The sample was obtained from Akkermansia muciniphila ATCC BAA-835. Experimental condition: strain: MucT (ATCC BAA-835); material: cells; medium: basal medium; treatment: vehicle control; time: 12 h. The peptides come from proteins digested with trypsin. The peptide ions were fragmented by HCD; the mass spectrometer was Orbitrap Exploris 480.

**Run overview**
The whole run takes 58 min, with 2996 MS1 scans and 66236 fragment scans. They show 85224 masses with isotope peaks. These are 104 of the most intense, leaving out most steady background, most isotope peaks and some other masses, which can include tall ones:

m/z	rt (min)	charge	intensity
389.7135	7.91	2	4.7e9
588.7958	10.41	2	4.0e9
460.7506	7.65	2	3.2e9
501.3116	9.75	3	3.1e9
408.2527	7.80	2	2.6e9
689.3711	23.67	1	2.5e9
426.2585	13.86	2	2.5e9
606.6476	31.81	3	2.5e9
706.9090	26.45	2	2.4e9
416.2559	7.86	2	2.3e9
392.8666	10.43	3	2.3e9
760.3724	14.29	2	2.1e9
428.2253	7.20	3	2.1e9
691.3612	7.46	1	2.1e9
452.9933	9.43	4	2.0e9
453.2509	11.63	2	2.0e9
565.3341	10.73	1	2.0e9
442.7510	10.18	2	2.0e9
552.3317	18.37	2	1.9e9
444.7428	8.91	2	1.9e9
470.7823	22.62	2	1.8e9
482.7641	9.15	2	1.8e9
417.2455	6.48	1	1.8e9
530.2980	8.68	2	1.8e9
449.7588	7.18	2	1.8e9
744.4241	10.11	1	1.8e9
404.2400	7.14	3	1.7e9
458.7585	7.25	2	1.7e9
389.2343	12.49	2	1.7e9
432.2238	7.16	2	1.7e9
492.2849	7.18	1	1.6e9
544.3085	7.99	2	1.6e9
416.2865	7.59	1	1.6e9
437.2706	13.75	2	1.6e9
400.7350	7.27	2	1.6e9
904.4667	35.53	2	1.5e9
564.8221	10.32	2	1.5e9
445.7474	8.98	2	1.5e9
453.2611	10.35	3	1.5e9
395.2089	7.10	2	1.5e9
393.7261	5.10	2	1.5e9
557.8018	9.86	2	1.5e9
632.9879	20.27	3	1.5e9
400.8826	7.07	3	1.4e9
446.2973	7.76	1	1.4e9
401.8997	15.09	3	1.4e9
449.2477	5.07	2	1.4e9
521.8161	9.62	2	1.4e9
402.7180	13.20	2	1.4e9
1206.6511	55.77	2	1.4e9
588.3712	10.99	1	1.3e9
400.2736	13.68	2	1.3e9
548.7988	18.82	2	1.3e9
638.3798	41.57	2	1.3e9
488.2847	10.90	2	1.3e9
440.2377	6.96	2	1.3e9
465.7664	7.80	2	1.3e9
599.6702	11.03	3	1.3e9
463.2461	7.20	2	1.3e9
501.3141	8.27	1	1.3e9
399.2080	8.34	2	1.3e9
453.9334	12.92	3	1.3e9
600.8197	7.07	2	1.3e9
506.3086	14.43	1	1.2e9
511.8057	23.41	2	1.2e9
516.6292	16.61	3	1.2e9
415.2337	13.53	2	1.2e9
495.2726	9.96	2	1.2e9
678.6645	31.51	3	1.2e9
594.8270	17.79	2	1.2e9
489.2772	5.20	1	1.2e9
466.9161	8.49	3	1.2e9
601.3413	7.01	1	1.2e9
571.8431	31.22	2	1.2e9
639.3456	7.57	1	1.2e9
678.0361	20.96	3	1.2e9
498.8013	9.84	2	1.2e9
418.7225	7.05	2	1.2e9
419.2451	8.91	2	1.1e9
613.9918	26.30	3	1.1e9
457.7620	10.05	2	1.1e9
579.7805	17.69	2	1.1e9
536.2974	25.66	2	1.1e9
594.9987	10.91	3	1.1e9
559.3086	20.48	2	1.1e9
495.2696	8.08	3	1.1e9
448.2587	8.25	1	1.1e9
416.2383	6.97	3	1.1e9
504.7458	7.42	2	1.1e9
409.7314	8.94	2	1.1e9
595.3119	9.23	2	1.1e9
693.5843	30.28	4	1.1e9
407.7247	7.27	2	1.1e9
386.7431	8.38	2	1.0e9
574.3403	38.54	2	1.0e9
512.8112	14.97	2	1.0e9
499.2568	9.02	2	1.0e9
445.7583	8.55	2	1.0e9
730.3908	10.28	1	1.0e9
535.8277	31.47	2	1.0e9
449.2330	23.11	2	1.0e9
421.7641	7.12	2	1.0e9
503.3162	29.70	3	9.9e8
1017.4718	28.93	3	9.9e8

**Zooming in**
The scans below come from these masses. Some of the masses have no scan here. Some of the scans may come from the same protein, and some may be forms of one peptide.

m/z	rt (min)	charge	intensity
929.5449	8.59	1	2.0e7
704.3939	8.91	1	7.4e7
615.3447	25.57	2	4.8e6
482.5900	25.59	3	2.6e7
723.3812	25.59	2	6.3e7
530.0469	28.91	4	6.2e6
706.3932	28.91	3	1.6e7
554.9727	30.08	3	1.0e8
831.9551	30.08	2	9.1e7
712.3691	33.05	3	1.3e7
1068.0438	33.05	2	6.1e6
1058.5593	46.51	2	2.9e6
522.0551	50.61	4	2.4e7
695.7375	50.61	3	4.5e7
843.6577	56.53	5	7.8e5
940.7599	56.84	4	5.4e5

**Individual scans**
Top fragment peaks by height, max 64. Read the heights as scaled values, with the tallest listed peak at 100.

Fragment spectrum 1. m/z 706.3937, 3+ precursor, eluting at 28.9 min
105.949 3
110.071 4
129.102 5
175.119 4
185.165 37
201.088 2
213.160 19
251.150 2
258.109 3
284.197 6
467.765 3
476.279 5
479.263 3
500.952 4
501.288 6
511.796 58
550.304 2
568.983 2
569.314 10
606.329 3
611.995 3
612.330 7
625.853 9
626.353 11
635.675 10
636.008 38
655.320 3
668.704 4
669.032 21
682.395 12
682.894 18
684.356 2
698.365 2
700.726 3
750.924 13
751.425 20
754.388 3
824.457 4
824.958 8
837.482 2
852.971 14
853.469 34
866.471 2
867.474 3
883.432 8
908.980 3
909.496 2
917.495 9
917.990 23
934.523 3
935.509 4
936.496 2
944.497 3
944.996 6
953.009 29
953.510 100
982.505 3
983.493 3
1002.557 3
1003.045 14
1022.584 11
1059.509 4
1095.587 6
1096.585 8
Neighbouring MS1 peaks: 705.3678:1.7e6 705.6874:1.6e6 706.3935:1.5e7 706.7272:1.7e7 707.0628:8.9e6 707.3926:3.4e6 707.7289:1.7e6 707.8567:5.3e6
Fragment ions:
175.119,y1 +R
476.279,y8(2+)
1022.584,y9 +A
511.796,y9(2+)
569.314,y10(2+) +D
625.853,y11(2+) +L
682.395,y12(2+) +L
750.924,y13(2+) +H
824.457,y14(2+) +F
852.971,y15(2+) +G
917.495,y16(2+) +E
611.995,y16(3+)
953.009,y17(2+) +A
635.675,y17(3+)
213.160,b2 +IV
284.197,b3 +A
754.388,b7
867.474,b8 +L
1095.587,b10 +LD
934.523,y8-NH3
467.765,y8-NH3(2+)
908.980,y16-NH3(2+)
944.497,y17-NH3(2+)
185.165,a2
700.726,parent-NH3(3+)
201.088,internal-AE
251.150,internal-HL
258.109,internal-AEG
479.263,internal-HLLD
110.071,imm H
626.353,y11(2+) M+1
682.894,y12(2+) M+1
751.425,y13(2+) M+1
944.996,y17-NH3(2+) M+1
1096.585,b10 M+1
Putative peptide: IVAEGFHLLDAPPQRLNAR
Chance of being right: 0.99

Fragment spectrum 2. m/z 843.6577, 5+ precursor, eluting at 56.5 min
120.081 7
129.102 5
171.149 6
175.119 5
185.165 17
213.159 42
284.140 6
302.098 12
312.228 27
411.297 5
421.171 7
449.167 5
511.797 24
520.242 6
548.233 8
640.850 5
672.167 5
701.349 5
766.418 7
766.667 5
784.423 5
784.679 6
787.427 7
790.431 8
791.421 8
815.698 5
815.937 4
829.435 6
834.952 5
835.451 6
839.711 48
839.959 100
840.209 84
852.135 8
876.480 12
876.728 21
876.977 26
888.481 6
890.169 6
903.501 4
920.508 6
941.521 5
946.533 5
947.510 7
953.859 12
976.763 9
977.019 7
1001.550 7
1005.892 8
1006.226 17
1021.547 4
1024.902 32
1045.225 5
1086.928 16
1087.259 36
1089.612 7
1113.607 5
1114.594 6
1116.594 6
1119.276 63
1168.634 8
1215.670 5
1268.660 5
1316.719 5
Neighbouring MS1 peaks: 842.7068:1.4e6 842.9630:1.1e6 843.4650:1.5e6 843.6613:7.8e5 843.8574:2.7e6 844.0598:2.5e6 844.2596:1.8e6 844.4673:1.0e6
Fragment ions:
175.119,y1 +R
511.797,y9(2+)
787.427,y21(3+)
953.859,y26(3+)
1005.892,y28(3+) +GV
1024.902,y29(3+) +G
1086.928,y30(3+) +W
1119.276,y31(3+) +P
1268.660,y35(3+)
213.159,b2 +VL
312.228,b3 +V
411.297,b4 +V
815.937,y14-NH3(2+)
185.165,a2
302.098,internal-GED
449.167,internal-GEDF
120.081,imm F
1006.226,y28(3+) M+1
1087.259,y30(3+) M+1
Putative peptide: VLVVGEDFPWGGVTAEVVSRIVAEGFHLLDAPPQRLNAR
Chance of being right: 0.90

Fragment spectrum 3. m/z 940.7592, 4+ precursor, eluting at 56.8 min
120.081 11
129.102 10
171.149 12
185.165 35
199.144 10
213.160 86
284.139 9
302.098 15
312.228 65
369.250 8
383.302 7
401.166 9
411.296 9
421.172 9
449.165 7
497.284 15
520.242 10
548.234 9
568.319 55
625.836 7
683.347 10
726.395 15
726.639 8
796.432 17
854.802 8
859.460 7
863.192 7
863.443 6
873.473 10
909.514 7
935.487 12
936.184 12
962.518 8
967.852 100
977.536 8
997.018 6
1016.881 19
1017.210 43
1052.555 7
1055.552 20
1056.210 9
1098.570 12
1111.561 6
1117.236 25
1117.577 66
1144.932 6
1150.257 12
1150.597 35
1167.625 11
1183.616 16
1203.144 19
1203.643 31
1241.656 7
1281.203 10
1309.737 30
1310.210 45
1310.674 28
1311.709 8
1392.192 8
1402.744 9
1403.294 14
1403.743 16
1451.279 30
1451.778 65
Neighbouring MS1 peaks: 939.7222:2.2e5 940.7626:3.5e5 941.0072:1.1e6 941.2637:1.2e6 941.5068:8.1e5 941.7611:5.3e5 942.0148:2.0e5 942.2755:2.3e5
Compared with scan 2, this peptide measures about 454.24 Da lighter. Shared peaks include that scan's b2, b3 and b4. Shifted by that mass, divided by the ion's charge: that scan's y29(3+) to 873.473 (y25(3+) here), y31(3+) to 967.852 (y27(3+) here), y35(3+) to 1117.236 (y31(3+) here).
Fragment ions:
497.284,y4
568.319,y5 +A
683.347,y6 +D
796.432,y7 +L
909.514,y8 +L
625.836,y11(2+) +GFH
1203.144,y22(2+)
1281.203,y24(2+) +GV
873.473,y25(3+) +G
1402.744,y26(2+) +W
1451.279,y27(2+) +P
967.852,y27(3+)
1016.881,y28(3+) +F
1117.236,y31(3+) +GED
1150.257,y32(3+) +V
213.160,b2 +VL
312.228,b3 +V
411.296,b4 +V
859.460,b8
185.165,a2
383.302,a4
171.149,internal-VV-CO
199.144,internal-VV
284.139,internal-PW
302.098,internal-GED
369.250,internal-LVVG
401.166,internal-VGED
449.165,internal-GEDF
120.081,imm F
1017.210,y28(3+) M+1
1117.577,y31(3+) M+1
1150.597,y32(3+) M+1
1203.643,y22(2+) M+1
1451.778,y27(2+) M+1
Putative peptide: VLVVGEDFPWGGVTAEVVSRIVAEGFHLLDAPPQR
Chance of being right: 0.90

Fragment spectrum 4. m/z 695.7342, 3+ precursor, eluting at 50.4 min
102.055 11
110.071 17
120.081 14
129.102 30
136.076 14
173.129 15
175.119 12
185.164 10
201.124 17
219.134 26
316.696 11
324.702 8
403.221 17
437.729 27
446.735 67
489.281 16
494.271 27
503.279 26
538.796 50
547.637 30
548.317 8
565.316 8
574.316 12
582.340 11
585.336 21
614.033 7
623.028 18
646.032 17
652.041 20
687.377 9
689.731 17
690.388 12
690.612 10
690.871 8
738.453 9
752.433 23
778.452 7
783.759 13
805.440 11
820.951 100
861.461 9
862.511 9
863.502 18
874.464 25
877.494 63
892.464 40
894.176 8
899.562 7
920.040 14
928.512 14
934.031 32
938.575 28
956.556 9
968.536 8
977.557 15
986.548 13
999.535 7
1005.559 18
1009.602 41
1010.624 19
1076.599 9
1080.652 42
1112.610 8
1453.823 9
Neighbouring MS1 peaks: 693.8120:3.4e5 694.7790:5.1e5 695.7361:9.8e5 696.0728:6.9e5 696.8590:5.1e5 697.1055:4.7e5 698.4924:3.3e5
Fragment ions:
219.134,y2 +SI
738.453,y6
938.575,y8 +SI
1009.602,y9 +A
1080.652,y10 +A
805.440,b7
403.221,b7(2+)
892.464,b8 +S
446.735,b8(2+)
1005.559,b9 +I
503.279,b9(2+)
1076.599,b10 +A
538.796,b10(2+)
574.316,b11(2+) +A
752.433,b14(2+) +SIR
820.951,b15(2+) +H
877.494,b16(2+) +L
934.031,b17(2+) +L
977.557,b18(2+) +S
201.124,y2-H2O
874.464,b8-H2O
437.729,b8-H2O(2+)
494.271,b9-H2O(2+)
565.316,b11-H2O(2+)
968.536,b18-H2O(2+)
689.731,parent-H2O(3+)
102.055,imm E
110.071,imm H
Putative peptide: AHRPTLESIAASIRHLLSI
Chance of being right: 0.99

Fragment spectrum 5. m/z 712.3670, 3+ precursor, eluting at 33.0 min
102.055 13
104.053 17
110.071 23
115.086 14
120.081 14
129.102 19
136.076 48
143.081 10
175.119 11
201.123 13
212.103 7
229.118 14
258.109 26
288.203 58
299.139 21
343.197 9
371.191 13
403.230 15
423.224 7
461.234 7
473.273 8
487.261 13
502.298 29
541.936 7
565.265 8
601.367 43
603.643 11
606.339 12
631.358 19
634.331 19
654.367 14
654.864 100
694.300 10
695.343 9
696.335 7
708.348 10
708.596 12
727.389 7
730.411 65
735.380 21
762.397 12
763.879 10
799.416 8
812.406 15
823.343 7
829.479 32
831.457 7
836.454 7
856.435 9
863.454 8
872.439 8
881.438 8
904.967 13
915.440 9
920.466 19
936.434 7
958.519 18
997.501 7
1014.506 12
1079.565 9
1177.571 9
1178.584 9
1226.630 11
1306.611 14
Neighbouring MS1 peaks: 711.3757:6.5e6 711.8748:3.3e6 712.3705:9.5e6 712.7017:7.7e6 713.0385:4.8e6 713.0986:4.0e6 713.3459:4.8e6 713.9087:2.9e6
Fragment ions:
175.119,y1 +R
288.203,y2 +L
403.230,y3 +D
502.298,y4 +V
601.367,y5 +V
730.411,y6 +E
829.479,y7 +V
958.519,y8 +E
143.081,b2 +AA
258.109,b3 +D
371.191,b4 +L
1014.506,b10
1177.571,b11 +Y
1306.611,b12 +E
915.440,b17-H2O(2+)
115.086,a2
343.197,a4
201.123,internal-DL-CO
229.118,internal-DL
102.055,imm E
136.076,imm Y
1178.584,b11 M+1
Putative peptide: AADLLEKESGYEVEVVDLR
Chance of being right: 0.99
Probably mixed in: RVLFDMTGMSSPHLEQFHTFGAPSR (4+), giving y5 487.261, b5 631.358, y6 634.331, y7 735.380, b6 762.397, y8 872.439, b8 920.466

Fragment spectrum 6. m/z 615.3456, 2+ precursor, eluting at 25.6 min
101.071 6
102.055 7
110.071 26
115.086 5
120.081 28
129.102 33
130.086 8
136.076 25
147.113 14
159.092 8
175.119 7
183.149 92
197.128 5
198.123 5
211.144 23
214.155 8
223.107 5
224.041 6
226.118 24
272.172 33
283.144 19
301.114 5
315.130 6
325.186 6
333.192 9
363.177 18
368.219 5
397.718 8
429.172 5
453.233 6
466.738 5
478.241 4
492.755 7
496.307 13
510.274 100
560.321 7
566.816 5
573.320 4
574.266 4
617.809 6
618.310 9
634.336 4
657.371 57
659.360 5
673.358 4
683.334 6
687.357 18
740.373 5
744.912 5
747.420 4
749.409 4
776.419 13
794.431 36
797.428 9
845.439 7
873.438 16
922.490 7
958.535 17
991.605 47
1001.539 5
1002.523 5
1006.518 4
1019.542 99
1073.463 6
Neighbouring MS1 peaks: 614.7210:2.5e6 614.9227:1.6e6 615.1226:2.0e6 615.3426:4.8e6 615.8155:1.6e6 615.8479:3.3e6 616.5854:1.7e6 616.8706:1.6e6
Fragment ions:
147.113,y1 +K
333.192,y2 +W
560.321,y4 +NL
657.371,y5 +P
794.431,y6 +H
397.718,y6(2+)
922.490,y7 +Q
1019.542,y8 +P
510.274,y8(2+)
566.816,y9(2+) +I
211.144,b2 +PI
573.320,b5 +PQH
129.102,y1-H2O
130.086,y1-NH3
453.233,y7-NH3(2+)
1002.523,y8-NH3
183.149,a2
198.123,internal-PQ-CO
226.118,internal-PQ
325.186,internal-PNL
363.177,internal-PQH
687.357,internal-PQHPNL
101.071,imm Q
110.071,imm H
159.092,imm W
Putative peptide: PIPQHPNLWK
Chance of being right: 0.99

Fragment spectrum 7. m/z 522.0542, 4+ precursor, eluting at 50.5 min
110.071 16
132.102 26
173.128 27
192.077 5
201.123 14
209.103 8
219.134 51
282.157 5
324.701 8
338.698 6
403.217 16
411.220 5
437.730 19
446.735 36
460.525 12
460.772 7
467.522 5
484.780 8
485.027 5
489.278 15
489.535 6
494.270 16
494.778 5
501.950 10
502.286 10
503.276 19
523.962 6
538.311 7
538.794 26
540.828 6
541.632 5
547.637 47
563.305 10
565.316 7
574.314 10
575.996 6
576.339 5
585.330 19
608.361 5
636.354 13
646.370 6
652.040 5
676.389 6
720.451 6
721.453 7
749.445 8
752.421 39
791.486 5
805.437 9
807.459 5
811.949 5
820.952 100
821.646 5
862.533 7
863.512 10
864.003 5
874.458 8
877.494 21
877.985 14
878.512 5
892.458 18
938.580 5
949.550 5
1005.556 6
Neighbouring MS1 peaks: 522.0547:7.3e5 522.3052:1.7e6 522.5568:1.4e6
Same neutral mass as scan 4, at another charge and at about the same time. Recurring here: scan 4's b9(2+), b10(2+), b11(2+), b14(2+), b15(2+), b16(2+), y2 and y8.
Fragment ions:
132.102,y1 +I
219.134,y2 +S
938.580,y8
540.828,y10(2+) +AA
209.103,b2 +AH
563.305,b5 +RPT
282.157,b5(2+)
676.389,b6 +L
338.698,b6(2+)
805.437,b7 +E
403.217,b7(2+)
892.458,b8 +S
446.735,b8(2+)
1005.556,b9 +I
503.276,b9(2+)
538.794,b10(2+) +A
574.314,b11(2+) +A
752.421,b14(2+) +SIR
501.950,b14(3+)
820.952,b15(2+) +H
547.637,b15(3+)
877.494,b16(2+) +L
585.330,b16(3+)
652.040,b18(3+) +LS
201.123,y2-H2O
720.451,y6-H2O
874.458,b8-H2O
437.730,b8-H2O(2+)
494.270,b9-H2O(2+)
565.316,b11-H2O(2+)
811.949,b15-H2O(2+)
110.071,imm H
502.286,b14(3+) M+1
Putative peptide: AHRPTLESIAASIRHLLSI
Chance of being right: 0.99

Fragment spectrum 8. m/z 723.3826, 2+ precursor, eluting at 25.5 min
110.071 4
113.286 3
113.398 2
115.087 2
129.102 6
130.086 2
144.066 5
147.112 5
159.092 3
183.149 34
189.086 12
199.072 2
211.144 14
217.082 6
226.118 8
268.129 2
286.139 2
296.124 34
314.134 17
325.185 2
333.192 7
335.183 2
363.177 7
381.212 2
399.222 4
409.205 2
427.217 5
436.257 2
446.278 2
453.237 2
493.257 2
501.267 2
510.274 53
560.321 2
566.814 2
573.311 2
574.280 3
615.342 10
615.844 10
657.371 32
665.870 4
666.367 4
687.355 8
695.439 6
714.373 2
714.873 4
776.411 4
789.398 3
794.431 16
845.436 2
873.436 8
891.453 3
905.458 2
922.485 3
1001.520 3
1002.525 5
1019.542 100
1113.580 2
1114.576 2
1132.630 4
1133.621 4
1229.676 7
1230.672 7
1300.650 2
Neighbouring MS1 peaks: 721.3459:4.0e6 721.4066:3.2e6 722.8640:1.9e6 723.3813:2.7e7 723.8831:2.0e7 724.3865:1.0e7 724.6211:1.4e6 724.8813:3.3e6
Compared with scan 6, the neutral mass is about 216.07 Da heavier. The two peak together, so the shorter may have broken off the longer in the ion source. Shared peaks include scan 6's y2, y4, y5, y6, y7, y8, y8(2+) and y9(2+). Shifted by that mass: scan 6's b2 to 427.217 (b4 here), b5 to 789.398 (b7 here).
Fragment ions:
147.112,y1 +K
333.192,y2 +W
446.278,y3 +L
560.321,y4 +N
657.371,y5 +P
794.431,y6 +H
922.485,y7 +Q
1019.542,y8 +P
510.274,y8(2+)
1132.630,y9 +I
566.814,y9(2+)
1229.676,y10 +P
615.342,y10(2+)
665.870,y11(2+) +T
217.082,b2 +DT
314.134,b3 +P
427.217,b4 +I
789.398,b7 +PQH
1113.580,b10 +PNL
129.102,y1-H2O
130.086,y1-NH3
905.458,y7-NH3
453.237,y7-NH3(2+)
1002.525,y8-NH3
199.072,b2-H2O
296.124,b3-H2O
409.205,b4-H2O
189.086,a2
286.139,a3
399.222,a4
714.373,parent-H2O(2+)
714.873,parent-NH3(2+)
183.149,internal-PI-CO
211.144,internal-PI
226.118,internal-PQ
325.185,internal-PNL
363.177,internal-PQH
436.257,internal-PIPQ
573.311,internal-PIPQH
687.355,internal-PQHPNL
110.071,imm H
159.092,imm W
615.844,y10(2+) M+1
666.367,y11(2+) M+1
1114.576,b10 M+1
1230.672,y10 M+1
Putative peptide: DTPIPQHPNLWK
Chance of being right: 0.99

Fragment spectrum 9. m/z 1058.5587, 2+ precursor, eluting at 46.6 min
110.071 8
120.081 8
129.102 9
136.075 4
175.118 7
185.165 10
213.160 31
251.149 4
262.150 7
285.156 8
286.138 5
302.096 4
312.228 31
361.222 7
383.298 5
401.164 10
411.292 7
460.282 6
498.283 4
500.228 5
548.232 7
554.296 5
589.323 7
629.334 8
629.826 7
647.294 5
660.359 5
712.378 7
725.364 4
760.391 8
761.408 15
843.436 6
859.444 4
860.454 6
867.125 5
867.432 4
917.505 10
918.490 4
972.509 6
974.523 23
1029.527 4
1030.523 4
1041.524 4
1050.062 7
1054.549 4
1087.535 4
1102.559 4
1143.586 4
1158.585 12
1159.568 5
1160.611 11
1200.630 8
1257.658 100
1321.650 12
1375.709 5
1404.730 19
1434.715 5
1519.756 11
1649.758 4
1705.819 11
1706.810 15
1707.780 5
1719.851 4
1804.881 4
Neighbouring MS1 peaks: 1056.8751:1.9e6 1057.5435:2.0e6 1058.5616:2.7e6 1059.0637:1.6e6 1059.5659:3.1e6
Compared with scan 3, this peptide measures about 1643.90 Da lighter. The peaks in common include scan 3's b2, b3, b4 and b8. Shifted by that mass, divided by the ion's charge: that scan's y27(2+) to 629.334 (y12(2+) here).
Fragment ions:
175.118,y1 +R
262.150,y2 +S
361.222,y3 +V
460.282,y4 +V
589.323,y5 +E
660.359,y6 +A
761.408,y7 +T
917.505,y9 +GV
974.523,y10 +G
1160.611,y11 +W
1257.658,y12 +P
629.334,y12(2+)
1404.730,y13 +F
1519.756,y14 +D
760.391,y14(2+)
1705.819,y16 +GE
1804.881,y17 +V
213.160,b2 +VL
312.228,b3 +V
411.292,b4 +V
712.378,b7 +GED
859.444,b8 +F
1143.586,y11-NH3
185.165,a2
383.298,a4
1050.062,parent-NH3(2+)
286.138,internal-VGE
302.096,internal-GED
401.164,internal-VGED
120.081,imm F
1706.810,y16 M+1
Putative peptide: VLVVGEDFPWGGVTAEVVSR
Chance of being right: 0.99

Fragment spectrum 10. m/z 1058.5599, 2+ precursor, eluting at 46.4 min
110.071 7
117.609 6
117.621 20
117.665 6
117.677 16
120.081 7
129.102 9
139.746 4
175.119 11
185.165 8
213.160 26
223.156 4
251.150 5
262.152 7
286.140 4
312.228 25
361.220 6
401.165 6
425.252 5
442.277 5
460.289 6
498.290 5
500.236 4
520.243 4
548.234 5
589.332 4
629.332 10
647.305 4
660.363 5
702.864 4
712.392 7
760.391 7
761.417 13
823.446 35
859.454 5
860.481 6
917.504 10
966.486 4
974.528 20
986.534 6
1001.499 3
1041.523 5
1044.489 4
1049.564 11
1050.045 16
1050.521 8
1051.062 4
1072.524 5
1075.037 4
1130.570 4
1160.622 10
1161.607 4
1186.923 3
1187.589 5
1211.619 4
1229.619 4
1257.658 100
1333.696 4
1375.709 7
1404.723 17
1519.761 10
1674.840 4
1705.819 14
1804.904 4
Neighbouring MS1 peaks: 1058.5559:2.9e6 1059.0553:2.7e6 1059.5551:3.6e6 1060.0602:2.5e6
The same precursor as scan 9 and at about the same time. Recurring here: scan 9's y11, y12, y12(2+), y13, y14, y14(2+), y16 and y17.
Fragment ions:
175.119,y1 +R
262.152,y2 +S
361.220,y3 +V
460.289,y4 +V
589.332,y5 +E
660.363,y6 +A
761.417,y7 +T
860.481,y8 +V
917.504,y9 +G
974.528,y10 +G
1160.622,y11 +W
1257.658,y12 +P
629.332,y12(2+)
1404.723,y13 +F
702.864,y13(2+)
1519.761,y14 +D
760.391,y14(2+)
1705.819,y16 +GE
1804.904,y17 +V
213.160,b2 +VL
312.228,b3 +V
712.392,b7
859.454,b8 +F
442.277,y4-H2O
185.165,a2
1049.564,parent-H2O(2+)
1050.045,parent-NH3(2+)
286.140,internal-VGE
401.165,internal-VGED
120.081,imm F
Putative peptide: VLVVGEDFPWGGVTAEVVSR
Chance of being right: 0.99

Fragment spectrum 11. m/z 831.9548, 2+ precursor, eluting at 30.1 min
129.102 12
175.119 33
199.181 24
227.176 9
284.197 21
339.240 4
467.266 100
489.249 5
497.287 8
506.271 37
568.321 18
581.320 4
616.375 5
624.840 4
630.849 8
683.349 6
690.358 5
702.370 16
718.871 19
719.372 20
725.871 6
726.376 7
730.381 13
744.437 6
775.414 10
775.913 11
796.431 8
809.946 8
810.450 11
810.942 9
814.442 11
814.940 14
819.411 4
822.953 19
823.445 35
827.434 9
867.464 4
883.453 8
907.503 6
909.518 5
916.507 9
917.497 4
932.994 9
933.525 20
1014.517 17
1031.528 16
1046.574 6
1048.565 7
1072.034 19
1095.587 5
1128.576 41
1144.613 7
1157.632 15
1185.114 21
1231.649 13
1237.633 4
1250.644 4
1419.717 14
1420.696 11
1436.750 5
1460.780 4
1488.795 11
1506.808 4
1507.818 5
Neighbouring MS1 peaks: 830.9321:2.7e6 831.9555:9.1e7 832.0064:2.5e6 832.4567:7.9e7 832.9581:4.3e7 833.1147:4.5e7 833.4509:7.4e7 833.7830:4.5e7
Relative to scan 1, the neutral mass is about 454.26 Da lighter. Recurring here: that scan's b3, b8, b10 and y1. Moved by the same mass, divided by the ion's charge: that scan's y9 to 568.321 (y5 here), y16(2+) to 690.358 (y12(2+) here), y17(2+) to 725.871 (y13(2+) here).
Fragment ions:
175.119,y1 +R
497.287,y4 +PPQ
568.321,y5 +A
683.349,y6 +D
796.431,y7 +L
909.518,y8 +L
1046.574,y9 +H
690.358,y12(2+) +EGF
725.871,y13(2+) +A
775.414,y14(2+) +V
284.197,b3 +IVA
867.464,b8
1095.587,b10 +LD
1488.795,b14
822.953,parent-H2O(2+)
823.445,parent-NH3(2+)
726.376,y13(2+) M+1
775.913,y14(2+) M+1
Putative peptide: IVAEGFHLLDAPPQR
Chance of being right: 0.99
Probably mixed in: LIGMSIDTLGRPAYR (2+), giving b2 227.176, y4 506.271, b7 730.381, y8 933.525, b11 1157.632

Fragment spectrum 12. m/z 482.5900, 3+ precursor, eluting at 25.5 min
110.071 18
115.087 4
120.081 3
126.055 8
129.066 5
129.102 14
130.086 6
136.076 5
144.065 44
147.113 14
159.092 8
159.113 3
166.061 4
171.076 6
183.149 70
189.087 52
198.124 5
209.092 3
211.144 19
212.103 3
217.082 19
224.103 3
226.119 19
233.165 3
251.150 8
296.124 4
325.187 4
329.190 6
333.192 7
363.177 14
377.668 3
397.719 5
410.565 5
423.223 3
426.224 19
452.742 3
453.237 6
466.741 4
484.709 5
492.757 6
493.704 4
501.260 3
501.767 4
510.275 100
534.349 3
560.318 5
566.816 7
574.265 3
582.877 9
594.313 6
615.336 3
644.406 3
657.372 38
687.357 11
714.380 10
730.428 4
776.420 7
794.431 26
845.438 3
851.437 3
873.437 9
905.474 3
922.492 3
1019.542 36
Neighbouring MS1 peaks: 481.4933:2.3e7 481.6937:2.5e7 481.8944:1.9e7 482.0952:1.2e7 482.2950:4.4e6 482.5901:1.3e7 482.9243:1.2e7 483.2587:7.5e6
The same neutral mass as scan 8, in a different charge state and at about the same time. Recurring here: scan 8's y2, y4, y5, y6, y7, y8, y8(2+) and y9(2+).
Fragment ions:
147.113,y1 +K
333.192,y2 +W
560.318,y4 +NL
657.372,y5 +P
329.190,y5(2+)
794.431,y6 +H
397.719,y6(2+)
922.492,y7 +Q
1019.542,y8 +P
510.275,y8(2+)
566.816,y9(2+) +I
410.565,y10(3+) +P
217.082,b2 +DT
129.102,y1-H2O
130.086,y1-NH3
453.237,y7-NH3(2+)
296.124,b3-H2O
189.087,a2
183.149,internal-PI-CO
198.124,internal-PQ-CO
211.144,internal-PI
212.103,internal-PN
226.119,internal-PQ
325.187,internal-PNL
363.177,internal-PQH
687.357,internal-PQHPNL
110.071,imm H
159.092,imm W
Putative peptide: DTPIPQHPNLWK
Chance of being right: 0.99

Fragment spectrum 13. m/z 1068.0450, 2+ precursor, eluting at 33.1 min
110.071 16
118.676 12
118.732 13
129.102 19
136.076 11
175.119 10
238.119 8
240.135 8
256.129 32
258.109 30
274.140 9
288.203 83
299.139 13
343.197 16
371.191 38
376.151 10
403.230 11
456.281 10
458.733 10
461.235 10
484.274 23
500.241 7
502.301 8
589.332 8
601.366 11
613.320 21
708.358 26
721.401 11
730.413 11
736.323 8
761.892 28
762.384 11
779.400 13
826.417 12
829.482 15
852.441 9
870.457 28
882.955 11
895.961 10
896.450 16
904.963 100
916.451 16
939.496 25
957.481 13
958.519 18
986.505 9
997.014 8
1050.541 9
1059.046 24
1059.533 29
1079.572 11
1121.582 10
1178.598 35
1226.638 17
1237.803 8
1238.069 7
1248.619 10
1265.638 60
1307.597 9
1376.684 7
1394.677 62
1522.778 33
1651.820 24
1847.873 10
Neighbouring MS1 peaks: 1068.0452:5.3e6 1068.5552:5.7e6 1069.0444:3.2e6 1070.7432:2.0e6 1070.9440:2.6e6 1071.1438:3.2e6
Same neutral mass as scan 5, in a different charge state and at about the same time. The peaks in common include that scan's y1, y2, y3, y4, y5, y6, y7 and y8.
Fragment ions:
175.119,y1 +R
288.203,y2 +L
403.230,y3 +D
502.301,y4 +V
601.366,y5 +V
730.413,y6 +E
829.482,y7 +V
958.519,y8 +E
1121.582,y9 +Y
1178.598,y10 +G
1265.638,y11 +S
1394.677,y12 +E
1522.778,y13 +K
761.892,y13(2+)
1651.820,y14 +E
826.417,y14(2+)
882.955,y15(2+) +L
939.496,y16(2+) +L
997.014,y17(2+) +D
258.109,b3 +AAD
371.191,b4 +L
484.274,b5 +L
613.320,b6 +E
870.457,b8 +KE
957.481,b9 +S
1847.873,b17
1248.619,y11-NH3
1376.684,y12-H2O
852.441,b8-H2O
343.197,a4
456.281,a5
1059.046,parent-H2O(2+)
1059.533,parent-NH3(2+)
136.076,imm Y
Putative peptide: AADLLEKESGYEVEVVDLR
Chance of being right: 0.99

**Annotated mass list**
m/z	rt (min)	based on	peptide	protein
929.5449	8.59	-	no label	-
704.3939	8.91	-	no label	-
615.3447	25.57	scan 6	PIPQHPNLWK	Transketolase central region (B2UQI4)
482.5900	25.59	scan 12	DTPIPQHPNLWK	Transketolase central region (B2UQI4)
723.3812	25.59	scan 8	DTPIPQHPNLWK	Transketolase central region (B2UQI4)
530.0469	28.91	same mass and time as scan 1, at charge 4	IVAEGFHLLDAPPQRLNAR	Transketolase central region (B2UQI4)
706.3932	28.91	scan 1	IVAEGFHLLDAPPQRLNAR	Transketolase central region (B2UQI4)
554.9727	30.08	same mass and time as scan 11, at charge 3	IVAEGFHLLDAPPQR	Transketolase central region (B2UQI4)
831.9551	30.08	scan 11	IVAEGFHLLDAPPQR	Transketolase central region (B2UQI4)
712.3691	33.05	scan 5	AADLLEKESGYEVEVVDLR	Transketolase central region (B2UQI4)
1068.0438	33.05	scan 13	AADLLEKESGYEVEVVDLR	Transketolase central region (B2UQI4)
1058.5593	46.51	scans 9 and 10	VLVVGEDFPWGGVTAEVVSR	Transketolase central region (B2UQI4)
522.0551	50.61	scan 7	AHRPTLESIAASIRHLLSI	Transketolase central region (B2UQI4)
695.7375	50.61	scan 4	AHRPTLESIAASIRHLLSI	Transketolase central region (B2UQI4)
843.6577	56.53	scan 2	VLVVGEDFPWGGVTAEVVSRIVAEGFHLLDAPPQRLNAR	Transketolase central region (B2UQI4)
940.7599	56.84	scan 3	VLVVGEDFPWGGVTAEVVSRIVAEGFHLLDAPPQR	Transketolase central region (B2UQI4)

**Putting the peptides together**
- Scans 1, 2, 3, 4, 5, 6, 7, 8, 9, 10, 11, 12 and 13: 9 peptides of Transketolase central region (Amuc_0886, B2UQI4). These scans cover residues 217-235 and 255-324 of its 324 residues.